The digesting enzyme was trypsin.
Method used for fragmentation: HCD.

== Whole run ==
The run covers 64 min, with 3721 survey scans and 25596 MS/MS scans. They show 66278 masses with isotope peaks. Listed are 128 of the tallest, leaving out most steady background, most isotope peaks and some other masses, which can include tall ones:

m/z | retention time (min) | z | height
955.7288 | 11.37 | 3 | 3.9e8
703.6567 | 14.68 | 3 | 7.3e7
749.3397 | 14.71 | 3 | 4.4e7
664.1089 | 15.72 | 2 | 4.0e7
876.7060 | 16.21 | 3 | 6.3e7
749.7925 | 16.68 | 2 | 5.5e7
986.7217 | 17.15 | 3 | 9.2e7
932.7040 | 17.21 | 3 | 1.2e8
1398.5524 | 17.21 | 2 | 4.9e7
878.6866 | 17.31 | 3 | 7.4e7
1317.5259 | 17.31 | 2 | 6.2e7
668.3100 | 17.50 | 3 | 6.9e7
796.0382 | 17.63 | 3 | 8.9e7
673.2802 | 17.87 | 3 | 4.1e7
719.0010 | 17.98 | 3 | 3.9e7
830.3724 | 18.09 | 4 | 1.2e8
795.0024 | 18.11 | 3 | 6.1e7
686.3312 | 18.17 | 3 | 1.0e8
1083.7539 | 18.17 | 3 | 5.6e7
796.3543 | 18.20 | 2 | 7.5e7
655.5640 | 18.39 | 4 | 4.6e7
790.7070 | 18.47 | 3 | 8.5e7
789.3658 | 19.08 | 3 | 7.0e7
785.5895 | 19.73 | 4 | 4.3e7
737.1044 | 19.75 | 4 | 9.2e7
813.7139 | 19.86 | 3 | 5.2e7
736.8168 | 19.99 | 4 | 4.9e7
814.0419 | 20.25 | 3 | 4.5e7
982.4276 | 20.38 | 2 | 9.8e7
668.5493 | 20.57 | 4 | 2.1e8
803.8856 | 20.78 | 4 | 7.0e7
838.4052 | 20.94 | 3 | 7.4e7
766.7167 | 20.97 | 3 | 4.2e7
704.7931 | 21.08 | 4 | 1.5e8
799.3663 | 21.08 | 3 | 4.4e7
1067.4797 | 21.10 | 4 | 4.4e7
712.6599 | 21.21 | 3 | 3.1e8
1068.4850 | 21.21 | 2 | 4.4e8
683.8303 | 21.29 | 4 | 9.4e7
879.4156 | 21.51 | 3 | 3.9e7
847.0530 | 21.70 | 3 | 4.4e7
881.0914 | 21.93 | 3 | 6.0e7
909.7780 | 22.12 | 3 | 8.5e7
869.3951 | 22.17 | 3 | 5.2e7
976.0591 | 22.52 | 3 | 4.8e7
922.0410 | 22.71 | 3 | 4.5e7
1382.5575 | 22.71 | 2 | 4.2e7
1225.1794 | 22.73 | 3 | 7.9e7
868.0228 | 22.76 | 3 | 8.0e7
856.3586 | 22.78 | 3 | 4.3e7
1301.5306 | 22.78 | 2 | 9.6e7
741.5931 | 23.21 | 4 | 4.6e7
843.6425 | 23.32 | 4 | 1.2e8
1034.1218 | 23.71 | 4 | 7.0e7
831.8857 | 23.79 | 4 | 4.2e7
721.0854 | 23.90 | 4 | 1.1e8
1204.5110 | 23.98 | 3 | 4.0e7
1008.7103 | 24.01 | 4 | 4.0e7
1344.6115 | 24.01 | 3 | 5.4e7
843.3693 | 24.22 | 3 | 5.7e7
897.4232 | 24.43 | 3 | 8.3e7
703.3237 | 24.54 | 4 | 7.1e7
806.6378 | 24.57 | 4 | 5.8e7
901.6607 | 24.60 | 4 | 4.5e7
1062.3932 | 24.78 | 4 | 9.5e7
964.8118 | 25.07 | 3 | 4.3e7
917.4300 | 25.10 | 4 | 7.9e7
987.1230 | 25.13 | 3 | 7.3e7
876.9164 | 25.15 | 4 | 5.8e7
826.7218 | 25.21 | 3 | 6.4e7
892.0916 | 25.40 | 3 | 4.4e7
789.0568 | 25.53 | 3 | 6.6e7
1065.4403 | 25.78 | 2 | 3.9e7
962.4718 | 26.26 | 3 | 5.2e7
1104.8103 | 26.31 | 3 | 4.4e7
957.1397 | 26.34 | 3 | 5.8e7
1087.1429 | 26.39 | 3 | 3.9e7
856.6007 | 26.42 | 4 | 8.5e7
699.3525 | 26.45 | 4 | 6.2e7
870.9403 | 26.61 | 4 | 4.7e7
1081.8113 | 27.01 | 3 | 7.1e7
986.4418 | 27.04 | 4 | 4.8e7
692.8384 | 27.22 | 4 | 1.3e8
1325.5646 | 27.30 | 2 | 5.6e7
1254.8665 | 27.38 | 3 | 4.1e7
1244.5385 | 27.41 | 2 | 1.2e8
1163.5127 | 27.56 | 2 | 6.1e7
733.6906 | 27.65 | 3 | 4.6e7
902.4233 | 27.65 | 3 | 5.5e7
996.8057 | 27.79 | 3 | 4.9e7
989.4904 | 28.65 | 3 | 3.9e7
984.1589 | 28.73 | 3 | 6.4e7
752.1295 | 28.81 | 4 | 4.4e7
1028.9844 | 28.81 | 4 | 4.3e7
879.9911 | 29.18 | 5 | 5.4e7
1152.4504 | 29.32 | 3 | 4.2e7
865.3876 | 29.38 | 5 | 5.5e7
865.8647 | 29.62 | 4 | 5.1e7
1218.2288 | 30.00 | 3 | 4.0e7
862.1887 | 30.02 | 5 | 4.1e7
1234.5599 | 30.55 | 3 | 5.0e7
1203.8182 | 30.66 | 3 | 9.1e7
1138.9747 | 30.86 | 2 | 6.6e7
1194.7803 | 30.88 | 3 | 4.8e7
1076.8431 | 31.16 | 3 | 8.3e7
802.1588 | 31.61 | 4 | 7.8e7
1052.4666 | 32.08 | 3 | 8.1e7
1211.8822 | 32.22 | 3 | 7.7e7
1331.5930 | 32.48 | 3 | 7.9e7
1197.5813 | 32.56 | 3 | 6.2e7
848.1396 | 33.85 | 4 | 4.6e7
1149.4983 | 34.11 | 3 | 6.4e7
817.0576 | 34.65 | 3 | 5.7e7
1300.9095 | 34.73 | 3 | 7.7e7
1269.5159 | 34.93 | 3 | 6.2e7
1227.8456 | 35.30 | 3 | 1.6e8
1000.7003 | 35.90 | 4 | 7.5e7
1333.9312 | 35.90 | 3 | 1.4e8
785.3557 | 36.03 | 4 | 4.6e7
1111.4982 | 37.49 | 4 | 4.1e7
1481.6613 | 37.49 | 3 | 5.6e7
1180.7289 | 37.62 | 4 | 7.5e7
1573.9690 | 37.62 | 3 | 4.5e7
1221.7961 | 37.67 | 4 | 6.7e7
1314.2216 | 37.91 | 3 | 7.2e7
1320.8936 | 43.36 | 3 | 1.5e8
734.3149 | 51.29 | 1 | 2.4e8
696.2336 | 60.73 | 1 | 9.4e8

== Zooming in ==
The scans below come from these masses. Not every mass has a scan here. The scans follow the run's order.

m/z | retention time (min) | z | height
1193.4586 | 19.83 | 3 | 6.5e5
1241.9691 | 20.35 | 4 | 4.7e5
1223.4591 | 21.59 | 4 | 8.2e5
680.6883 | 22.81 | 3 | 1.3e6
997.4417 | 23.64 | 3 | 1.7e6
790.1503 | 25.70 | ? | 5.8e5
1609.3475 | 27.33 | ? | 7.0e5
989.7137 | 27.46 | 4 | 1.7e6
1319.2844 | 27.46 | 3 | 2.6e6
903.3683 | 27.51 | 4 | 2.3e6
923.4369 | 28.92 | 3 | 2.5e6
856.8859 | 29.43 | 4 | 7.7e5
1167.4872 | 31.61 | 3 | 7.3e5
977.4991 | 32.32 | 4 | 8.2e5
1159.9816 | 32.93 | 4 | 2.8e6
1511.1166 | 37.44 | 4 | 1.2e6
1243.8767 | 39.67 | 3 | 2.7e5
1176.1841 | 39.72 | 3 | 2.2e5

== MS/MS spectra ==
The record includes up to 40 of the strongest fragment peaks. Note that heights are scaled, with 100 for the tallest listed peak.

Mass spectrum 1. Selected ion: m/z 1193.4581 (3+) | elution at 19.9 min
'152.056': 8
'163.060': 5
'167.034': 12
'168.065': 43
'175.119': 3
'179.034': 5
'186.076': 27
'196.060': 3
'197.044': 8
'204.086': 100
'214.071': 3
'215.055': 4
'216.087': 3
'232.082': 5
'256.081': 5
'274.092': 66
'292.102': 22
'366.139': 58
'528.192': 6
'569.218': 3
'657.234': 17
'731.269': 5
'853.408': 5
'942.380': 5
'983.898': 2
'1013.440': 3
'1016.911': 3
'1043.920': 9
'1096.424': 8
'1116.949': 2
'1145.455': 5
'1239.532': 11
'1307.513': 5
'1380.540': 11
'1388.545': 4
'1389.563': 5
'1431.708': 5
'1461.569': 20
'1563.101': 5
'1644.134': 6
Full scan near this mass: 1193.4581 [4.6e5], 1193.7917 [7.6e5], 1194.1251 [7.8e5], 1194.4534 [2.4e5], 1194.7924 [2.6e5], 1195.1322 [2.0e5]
Fragment matches: y1 +R (175.119); y7 (853.408); y8 +C[Carbamidomethyl] (1013.440); y10 +PE (1239.532); oxonium HexNAc-2H2O (168.065); oxonium HexNAc-H2O (186.076); oxonium HexNAc (204.086); oxonium NeuAc-H2O (274.092); oxonium NeuAc (292.102); oxonium HexHexNAc (366.139); oxonium Hex2HexNAc (528.192); oxonium HexHexNAcNeuAc (657.234); Y0(2+) (942.380); Y1(2+) (1043.920); Y1+Fuc(2+) (1116.949); Y2(2+) (1145.455); Y4(2+) (1307.513); Y5(2+) (1388.545)
Match: GPN[Glycan:HexNAc3Hex4Fuc1NeuAc1]C[Carbamidomethyl]SEPEC[Carbamidomethyl]PGNC[Carbamidomethyl]HLR
Estimated probability: 0.90

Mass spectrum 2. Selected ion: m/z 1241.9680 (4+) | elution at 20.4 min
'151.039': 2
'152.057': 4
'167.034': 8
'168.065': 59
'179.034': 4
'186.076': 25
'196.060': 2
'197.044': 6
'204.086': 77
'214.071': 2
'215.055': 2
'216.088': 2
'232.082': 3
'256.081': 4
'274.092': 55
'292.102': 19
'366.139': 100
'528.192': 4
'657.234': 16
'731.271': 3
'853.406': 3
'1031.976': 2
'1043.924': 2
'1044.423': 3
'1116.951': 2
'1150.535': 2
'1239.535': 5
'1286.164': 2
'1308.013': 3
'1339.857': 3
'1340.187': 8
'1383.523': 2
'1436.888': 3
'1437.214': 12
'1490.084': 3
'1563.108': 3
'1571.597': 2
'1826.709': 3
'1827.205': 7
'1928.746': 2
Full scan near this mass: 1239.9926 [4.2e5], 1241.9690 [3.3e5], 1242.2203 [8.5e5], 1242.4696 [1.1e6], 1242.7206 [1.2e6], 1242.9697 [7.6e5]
Fragment matches: y7 (853.406); y10 +PEC[Carbamidomethyl] (1239.535); y15 (1826.709); oxonium HexNAc-2H2O (168.065); oxonium HexNAc-H2O (186.076); oxonium HexNAc (204.086); oxonium NeuAc-H2O (274.092); oxonium NeuAc (292.102); oxonium HexHexNAc (366.139); oxonium Hex2HexNAc (528.192); oxonium HexHexNAcNeuAc (657.234); Y1(2+) (1043.924); Y1+Fuc(2+) (1116.951); Y1(2+) isotope (1044.423)
Match: GPN[Glycan:HexNAc6Hex7Fuc1NeuAc2]C[Carbamidomethyl]SEPEC[Carbamidomethyl]PGNC[Carbamidomethyl]HLR
Estimated probability: 0.90

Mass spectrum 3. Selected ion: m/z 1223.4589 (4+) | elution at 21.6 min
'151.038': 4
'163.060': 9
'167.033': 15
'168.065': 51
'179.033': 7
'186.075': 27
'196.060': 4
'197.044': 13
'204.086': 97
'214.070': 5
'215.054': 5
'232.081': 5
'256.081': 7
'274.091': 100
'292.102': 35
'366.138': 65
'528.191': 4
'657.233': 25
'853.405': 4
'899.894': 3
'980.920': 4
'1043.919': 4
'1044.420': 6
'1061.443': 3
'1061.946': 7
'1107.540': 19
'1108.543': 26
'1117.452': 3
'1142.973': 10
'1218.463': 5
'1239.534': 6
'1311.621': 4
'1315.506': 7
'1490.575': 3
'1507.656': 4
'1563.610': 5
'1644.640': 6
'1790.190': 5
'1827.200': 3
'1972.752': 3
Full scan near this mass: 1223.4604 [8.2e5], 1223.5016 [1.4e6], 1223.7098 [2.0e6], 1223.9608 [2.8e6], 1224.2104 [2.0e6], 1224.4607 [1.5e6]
Fragment matches: none made
Match: unassigned

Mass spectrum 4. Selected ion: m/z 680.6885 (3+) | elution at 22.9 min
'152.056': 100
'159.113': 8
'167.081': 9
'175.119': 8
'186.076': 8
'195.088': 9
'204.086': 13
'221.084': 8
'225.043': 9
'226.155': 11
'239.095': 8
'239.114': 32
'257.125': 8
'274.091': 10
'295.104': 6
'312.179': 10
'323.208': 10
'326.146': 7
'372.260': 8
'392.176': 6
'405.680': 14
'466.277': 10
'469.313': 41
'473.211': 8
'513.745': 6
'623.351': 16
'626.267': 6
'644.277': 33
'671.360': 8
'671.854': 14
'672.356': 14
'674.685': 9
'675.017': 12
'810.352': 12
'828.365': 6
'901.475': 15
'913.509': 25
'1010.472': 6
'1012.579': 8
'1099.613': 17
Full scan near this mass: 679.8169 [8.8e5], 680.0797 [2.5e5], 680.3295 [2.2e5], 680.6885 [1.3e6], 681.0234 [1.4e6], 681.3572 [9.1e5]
Fragment matches: y3 +PKK (372.260); y4 +P (469.313); y8 (913.509); y9 +V (1012.579); y10 +S (1099.613); y17(2+) (901.475); b2 +TH (239.114); b3 +S (326.146); b4 +F (473.211); b6 +GN (644.277); b8 +PS (828.365); b6-H2O (626.267); b8-H2O (810.352); b8-H2O(2+) (405.680); b10-H2O (1010.472); parent-H2O(3+) (674.685); parent-NH3(3+) (675.017); int. PK (226.155); int. QQ (257.125); int. PPK (323.208)
Match: THSFGNPSISVSTQQPPKK
Estimated probability: 0.99

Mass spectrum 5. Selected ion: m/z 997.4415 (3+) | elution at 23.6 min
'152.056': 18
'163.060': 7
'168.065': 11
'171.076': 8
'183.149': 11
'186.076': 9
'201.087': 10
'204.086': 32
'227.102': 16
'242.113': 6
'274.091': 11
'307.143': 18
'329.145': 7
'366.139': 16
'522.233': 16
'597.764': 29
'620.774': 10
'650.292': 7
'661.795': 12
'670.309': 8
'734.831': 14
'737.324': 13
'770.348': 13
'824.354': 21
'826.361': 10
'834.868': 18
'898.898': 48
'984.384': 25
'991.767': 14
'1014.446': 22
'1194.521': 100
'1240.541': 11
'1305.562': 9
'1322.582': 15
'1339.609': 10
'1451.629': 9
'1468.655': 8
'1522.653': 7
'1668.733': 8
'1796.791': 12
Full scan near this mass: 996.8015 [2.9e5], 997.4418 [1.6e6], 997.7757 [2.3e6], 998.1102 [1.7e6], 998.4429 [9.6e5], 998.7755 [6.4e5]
Fragment matches: y2 +C[Carbamidomethyl]K (307.143); y4 +SQ (522.233); y5 +Q (650.292); y6 +S (737.324); y7 +S (824.354); y8 +C[Carbamidomethyl] (984.384); y10 +PL (1194.521); y10(2+) (597.764); y11 +Q (1322.582); y11(2+) (661.795); y12 +E (1451.629); y13 +A (1522.653); y14(2+) +E (826.361); b10 (1014.446); b12 +PE (1240.541); b12(2+) (620.774); b13 +V (1339.609); b13(2+) (670.309); b14 +E (1468.655); b14(2+) (734.831); b15(2+) +A (770.348); b16 +E (1668.733); b16(2+) (834.868); b17 +Q (1796.791); b17(2+) (898.898); y11-NH3 (1305.562); b2-H2O (171.076); b3-H2O (242.113); parent-NH3(3+) (991.767); int. EA (201.087); int. EP (227.102); int. AEQ (329.145)
Match: STANGPDKNEPEVEAEQPLC[Carbamidomethyl]SSQSQC[Carbamidomethyl]K
Estimated probability: 0.99

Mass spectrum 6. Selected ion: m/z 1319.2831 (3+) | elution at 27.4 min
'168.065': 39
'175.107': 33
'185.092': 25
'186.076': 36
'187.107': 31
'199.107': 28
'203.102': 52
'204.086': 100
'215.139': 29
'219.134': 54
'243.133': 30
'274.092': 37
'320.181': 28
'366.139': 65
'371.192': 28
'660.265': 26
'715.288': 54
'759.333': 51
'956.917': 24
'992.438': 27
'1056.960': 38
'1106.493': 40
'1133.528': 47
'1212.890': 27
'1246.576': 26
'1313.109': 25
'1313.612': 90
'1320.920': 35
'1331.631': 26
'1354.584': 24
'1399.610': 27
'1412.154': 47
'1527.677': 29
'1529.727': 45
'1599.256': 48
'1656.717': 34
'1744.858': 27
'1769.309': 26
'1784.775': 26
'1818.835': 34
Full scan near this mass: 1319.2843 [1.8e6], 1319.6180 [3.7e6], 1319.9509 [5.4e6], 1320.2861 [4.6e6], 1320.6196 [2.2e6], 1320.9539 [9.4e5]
Fragment matches: y2 +TV (219.134); y3 +T (320.181); y11 (1133.528); y13 +PT (1331.631); y15 +PT (1529.727); y17 +SK (1744.858); y29(2+) (1599.256); b2 +LE (243.133); b3 +Q (371.192); b5 +C[Carbamidomethyl]E (660.265); b6 +V (759.333); b11 (1399.610); b12 +Q (1527.677); b13 +E (1656.717); b14 +Q (1784.775); b15(2+) +Q (956.917); b16(2+) +A (992.438); b17(2+) +E (1056.960); b18(2+) +V (1106.493); b22(2+) (1313.109); b24(2+) +PT (1412.154); b31(2+) (1769.309); b32(2+) +V (1818.835); a2 (215.139); parent-NH3(3+) (1313.612); int. TT-CO (175.107); int. TT-H2O (185.092); int. VS (187.107); int. PT (199.107); int. TT (203.102)
Match: LEQC[Carbamidomethyl]EVPEREEQEQQAEVSKPTPTPEGTSQDVTTV
Estimated probability: 0.99

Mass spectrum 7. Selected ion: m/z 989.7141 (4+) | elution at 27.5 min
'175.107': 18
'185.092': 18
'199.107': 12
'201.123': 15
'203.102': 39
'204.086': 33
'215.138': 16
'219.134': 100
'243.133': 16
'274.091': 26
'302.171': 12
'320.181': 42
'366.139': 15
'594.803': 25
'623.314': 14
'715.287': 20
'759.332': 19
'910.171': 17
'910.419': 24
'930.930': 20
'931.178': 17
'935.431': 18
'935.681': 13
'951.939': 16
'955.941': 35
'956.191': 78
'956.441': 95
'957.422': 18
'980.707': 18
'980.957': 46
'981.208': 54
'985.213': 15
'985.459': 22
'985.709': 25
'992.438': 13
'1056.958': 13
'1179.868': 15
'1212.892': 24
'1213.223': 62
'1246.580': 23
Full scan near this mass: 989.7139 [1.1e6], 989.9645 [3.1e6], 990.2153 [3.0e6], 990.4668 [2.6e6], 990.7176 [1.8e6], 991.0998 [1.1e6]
Same neutral mass as scan 6, in a different charge state and at about the same time. Shared peaks include that scan's b2, b6, b16(2+), b17(2+), y2 and y3.
Fragment matches: y2 +TV (219.134); y3 +T (320.181); b2 +LE (243.133); b6 (759.332); b16(2+) (992.438); b17(2+) +E (1056.958); b31(3+) (1179.868); b32(3+) +V (1212.892); b33(3+) +T (1246.580); y2-H2O (201.123); y3-H2O (302.171); a2 (215.138); parent-H2O(4+) (985.213); parent-NH3(4+) (985.459); parent-NH3(4+) isotope (985.709); b32(3+) isotope (1213.223)
Match: LEQC[Carbamidomethyl]EVPEREEQEQQAEVSKPTPTPEGTSQDVTTV
Estimated probability: 0.60
Alternative assignments: something else [0.40]

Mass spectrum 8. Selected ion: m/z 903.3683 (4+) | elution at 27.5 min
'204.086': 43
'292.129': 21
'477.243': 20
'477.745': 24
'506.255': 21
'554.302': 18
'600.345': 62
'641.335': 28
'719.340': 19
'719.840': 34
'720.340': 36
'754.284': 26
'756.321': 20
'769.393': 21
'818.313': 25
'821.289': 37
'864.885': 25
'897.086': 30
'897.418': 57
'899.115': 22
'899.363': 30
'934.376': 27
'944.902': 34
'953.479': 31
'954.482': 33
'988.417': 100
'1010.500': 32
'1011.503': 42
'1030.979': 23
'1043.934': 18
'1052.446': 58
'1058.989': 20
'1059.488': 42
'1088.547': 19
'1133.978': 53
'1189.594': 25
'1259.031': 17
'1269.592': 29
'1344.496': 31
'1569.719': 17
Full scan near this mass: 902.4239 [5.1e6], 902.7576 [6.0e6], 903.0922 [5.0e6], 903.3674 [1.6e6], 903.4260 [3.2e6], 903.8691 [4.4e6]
Fragment matches: y5 (600.345); y9 (1088.547); y10 +T (1189.594); y14(2+) (864.885); y15(2+) +C[Carbamidomethyl] (944.902); y16(2+) +S (988.417); y17(2+) +Q (1052.446); y18(2+) +Y (1133.978); y18(3+) (756.321); y20(2+) +SY (1259.031); b6 (821.289); b7 +L (934.376); b10 +C[Carbamidomethyl]SY (1344.496); b11(2+) +Y (754.284); b12(2+) +Q (818.313); y17-NH3(2+) (1043.934); parent-NH3(4+) (899.115); int. YQ (292.129); parent-NH3(4+) isotope (899.363)
Match: KC[Carbamidomethyl]QC[Carbamidomethyl]DELC[Carbamidomethyl]SYYQSC[Carbamidomethyl]C[Carbamidomethyl]TDYTAEC[Carbamidomethyl]KPQVTR
Estimated probability: 0.90

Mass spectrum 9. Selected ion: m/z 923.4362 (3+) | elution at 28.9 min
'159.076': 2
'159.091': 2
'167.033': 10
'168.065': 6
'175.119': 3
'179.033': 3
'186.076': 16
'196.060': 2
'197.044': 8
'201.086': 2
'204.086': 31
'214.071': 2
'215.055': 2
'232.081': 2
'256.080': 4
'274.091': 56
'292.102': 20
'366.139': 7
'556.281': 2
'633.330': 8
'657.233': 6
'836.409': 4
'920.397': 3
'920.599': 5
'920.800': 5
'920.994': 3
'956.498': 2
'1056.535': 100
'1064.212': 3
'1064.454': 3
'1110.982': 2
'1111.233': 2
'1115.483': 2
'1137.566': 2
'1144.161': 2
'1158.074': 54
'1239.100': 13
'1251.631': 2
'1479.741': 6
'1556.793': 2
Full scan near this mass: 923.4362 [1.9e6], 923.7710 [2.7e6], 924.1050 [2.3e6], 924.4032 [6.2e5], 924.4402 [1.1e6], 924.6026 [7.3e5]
Fragment matches: none made
Match: not identified

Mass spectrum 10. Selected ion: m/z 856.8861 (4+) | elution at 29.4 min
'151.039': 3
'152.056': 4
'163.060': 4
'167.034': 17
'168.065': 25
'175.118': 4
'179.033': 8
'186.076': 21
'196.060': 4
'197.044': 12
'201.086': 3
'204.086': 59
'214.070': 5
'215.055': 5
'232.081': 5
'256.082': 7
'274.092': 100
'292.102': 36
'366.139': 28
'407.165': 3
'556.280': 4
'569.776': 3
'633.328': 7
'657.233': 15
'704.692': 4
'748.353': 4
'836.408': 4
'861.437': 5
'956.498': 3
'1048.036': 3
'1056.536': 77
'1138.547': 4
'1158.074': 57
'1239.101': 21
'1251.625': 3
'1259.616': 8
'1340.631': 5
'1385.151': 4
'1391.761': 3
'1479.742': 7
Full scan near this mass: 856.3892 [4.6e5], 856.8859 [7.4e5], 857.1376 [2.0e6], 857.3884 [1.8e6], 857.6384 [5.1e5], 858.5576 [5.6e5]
Fragment matches: none made
Match: no confident match

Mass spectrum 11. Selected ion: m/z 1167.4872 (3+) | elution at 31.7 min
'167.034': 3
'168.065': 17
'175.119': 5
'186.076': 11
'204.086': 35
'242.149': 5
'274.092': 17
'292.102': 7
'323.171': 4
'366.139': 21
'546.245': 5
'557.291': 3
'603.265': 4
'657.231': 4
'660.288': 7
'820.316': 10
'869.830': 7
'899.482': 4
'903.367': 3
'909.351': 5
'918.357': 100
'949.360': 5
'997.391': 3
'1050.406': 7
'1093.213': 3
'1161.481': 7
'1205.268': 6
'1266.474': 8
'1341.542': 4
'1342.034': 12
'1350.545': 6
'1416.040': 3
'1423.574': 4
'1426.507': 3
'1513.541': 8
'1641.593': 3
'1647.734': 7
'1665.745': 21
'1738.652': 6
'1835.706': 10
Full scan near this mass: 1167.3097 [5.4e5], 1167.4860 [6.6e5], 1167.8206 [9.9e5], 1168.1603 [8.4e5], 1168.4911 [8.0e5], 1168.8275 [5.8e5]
Fragment matches: y1 +R (175.119); y4 +PNC[Carbamidomethyl] (546.245); y5 +G (603.265); y6 +G (660.288); y7 +C[Carbamidomethyl] (820.316); y8 +E (949.360); y9 +T (1050.406); y11 +SE (1266.474); y12 +C[Carbamidomethyl] (1426.507); y13 +S (1513.541); y15 +GA (1641.593); y16 +P (1738.652); y16(2+) (869.830); y17 +P (1835.706); y17(2+) (918.357); y19(2+) +GT (997.391); y27(2+) (1416.040); b2 +LQ (242.149); b5 +SLD (557.291); b9 (899.482); b16 (1665.745); y17-H2O(2+) (909.351); b16-H2O (1647.734); parent-H2O(3+) (1161.481); int. PPGA (323.171)
Match: LQSLDLSAAAEM[Oxidation]TC[Carbamidomethyl]GTPPGASC[Carbamidomethyl]SETEC[Carbamidomethyl]GGPNC[Carbamidomethyl]R
Estimated probability: 0.99

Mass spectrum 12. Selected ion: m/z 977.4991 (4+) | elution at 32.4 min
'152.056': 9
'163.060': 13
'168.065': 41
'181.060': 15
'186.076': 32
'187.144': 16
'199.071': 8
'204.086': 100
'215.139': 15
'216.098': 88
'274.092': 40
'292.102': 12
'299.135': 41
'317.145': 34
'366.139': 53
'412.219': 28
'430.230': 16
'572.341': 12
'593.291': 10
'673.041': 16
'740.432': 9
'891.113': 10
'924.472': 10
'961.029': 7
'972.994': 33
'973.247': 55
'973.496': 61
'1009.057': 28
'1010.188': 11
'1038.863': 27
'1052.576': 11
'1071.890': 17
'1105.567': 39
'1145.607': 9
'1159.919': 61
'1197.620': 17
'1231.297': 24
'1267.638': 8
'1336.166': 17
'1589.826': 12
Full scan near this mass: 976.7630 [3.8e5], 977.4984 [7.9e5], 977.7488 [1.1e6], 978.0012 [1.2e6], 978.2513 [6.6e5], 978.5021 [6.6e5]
Fragment matches: y5 (572.341); y7 +PA (740.432); y19(2+) (1009.057); y19(3+) (673.041); y20(2+) +S (1052.576); y22(2+) +GE (1145.607); y24(2+) +DE (1267.638); y25(2+) +H (1336.166); y25(3+) (891.113); y30(3+) (1038.863); y31(3+) +V (1071.890); y32(3+) +T (1105.567); y33(3+) +Y (1159.919); y34(3+) +L (1197.620); y35(3+) +T (1231.297); b2 +SQ (216.098); b3 +T (317.145); b4 +L (430.230); b5 +Y (593.291); b2-NH3 (199.071); b3-H2O (299.135); b4-H2O (412.219); parent-H2O(4+) (972.994); parent-NH3(4+) (973.247); int. TL-CO (187.144); int. TL (215.139); parent-NH3(4+) isotope (973.496)
Match: SQTLYTVSVSAVHDEGESPPVTAQETTRPVPAPTNLK
Estimated probability: 0.90

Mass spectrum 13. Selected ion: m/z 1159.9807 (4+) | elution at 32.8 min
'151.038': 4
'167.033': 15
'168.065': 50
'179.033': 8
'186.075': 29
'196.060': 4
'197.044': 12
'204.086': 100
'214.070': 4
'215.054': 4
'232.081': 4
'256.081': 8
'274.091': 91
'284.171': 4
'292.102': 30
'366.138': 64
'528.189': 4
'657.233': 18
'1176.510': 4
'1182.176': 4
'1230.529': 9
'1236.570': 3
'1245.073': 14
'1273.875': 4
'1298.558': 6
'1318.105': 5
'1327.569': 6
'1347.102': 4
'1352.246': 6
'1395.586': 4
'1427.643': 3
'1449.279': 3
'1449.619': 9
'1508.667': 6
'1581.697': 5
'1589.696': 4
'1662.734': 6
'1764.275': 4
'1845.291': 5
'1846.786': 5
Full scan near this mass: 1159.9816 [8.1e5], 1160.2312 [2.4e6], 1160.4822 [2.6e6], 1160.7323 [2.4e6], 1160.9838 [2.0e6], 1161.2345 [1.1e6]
Fragment matches: none made
Match: not identified

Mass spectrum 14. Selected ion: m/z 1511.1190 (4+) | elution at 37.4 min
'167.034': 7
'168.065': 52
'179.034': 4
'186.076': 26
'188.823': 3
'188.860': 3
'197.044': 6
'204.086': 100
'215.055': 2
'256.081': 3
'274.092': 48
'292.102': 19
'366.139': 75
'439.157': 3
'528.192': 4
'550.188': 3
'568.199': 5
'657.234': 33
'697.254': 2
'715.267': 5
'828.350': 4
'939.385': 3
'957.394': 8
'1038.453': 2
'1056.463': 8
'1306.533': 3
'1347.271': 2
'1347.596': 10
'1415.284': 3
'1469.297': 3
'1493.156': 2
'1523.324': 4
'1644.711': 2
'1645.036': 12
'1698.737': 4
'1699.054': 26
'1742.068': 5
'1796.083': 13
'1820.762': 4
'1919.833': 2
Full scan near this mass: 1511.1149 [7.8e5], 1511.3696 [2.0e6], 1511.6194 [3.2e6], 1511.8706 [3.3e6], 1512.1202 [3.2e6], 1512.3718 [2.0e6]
Fragment matches: none made
Match: unassigned

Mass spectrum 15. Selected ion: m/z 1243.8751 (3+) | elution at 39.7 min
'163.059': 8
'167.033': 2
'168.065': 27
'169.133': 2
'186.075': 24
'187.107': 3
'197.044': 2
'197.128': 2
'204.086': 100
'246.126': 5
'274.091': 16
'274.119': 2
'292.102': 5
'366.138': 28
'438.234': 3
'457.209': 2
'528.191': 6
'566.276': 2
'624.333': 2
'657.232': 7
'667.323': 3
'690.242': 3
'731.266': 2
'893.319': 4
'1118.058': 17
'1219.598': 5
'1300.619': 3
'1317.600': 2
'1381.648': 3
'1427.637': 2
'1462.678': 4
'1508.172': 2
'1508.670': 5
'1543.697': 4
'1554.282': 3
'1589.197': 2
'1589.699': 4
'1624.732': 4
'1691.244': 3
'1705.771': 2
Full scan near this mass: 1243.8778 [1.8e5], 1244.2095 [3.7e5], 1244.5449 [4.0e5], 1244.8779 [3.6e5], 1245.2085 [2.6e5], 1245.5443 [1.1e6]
Fragment matches: none made
Match: unassigned

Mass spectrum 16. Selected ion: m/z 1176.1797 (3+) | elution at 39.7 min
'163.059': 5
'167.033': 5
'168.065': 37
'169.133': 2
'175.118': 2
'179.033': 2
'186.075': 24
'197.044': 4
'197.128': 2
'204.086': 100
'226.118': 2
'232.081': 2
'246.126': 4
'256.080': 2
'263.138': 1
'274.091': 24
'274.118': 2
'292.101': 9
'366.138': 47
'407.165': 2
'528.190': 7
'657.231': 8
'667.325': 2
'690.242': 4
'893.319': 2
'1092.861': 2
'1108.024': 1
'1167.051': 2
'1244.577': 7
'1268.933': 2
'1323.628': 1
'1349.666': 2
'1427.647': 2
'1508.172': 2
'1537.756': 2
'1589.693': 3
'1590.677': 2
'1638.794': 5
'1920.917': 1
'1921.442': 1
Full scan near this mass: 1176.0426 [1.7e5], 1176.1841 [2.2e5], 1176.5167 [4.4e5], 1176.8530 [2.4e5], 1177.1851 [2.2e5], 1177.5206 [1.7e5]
Fragment matches: none made
Match: no reliable match

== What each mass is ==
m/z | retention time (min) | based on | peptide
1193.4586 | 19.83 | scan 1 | GPN[Glycan:HexNAc3Hex4Fuc1NeuAc1]C[Carbamidomethyl]SEPEC[Carbamidomethyl]PGNC[Carbamidomethyl]HLR
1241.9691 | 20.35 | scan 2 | GPN[Glycan:HexNAc6Hex7Fuc1NeuAc2]C[Carbamidomethyl]SEPEC[Carbamidomethyl]PGNC[Carbamidomethyl]HLR
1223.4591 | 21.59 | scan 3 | unknown
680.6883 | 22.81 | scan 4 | THSFGNPSISVSTQQPPKK
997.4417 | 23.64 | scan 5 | STANGPDKNEPEVEAEQPLC[Carbamidomethyl]SSQSQC[Carbamidomethyl]K
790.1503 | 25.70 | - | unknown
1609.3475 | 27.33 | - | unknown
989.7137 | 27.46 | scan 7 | LEQC[Carbamidomethyl]EVPEREEQEQQAEVSKPTPTPEGTSQDVTTV (uncertain)
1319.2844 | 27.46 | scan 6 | LEQC[Carbamidomethyl]EVPEREEQEQQAEVSKPTPTPEGTSQDVTTV
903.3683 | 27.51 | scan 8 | KC[Carbamidomethyl]QC[Carbamidomethyl]DELC[Carbamidomethyl]SYYQSC[Carbamidomethyl]C[Carbamidomethyl]TDYTAEC[Carbamidomethyl]KPQVTR
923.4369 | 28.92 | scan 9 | unknown
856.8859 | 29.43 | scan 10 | unknown
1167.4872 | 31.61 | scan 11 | LQSLDLSAAAEM[Oxidation]TC[Carbamidomethyl]GTPPGASC[Carbamidomethyl]SETEC[Carbamidomethyl]GGPNC[Carbamidomethyl]R
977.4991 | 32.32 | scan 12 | SQTLYTVSVSAVHDEGESPPVTAQETTRPVPAPTNLK
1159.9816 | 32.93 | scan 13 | unknown
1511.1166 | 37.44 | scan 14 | unknown
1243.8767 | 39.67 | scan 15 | unknown
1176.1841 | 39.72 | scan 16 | unknown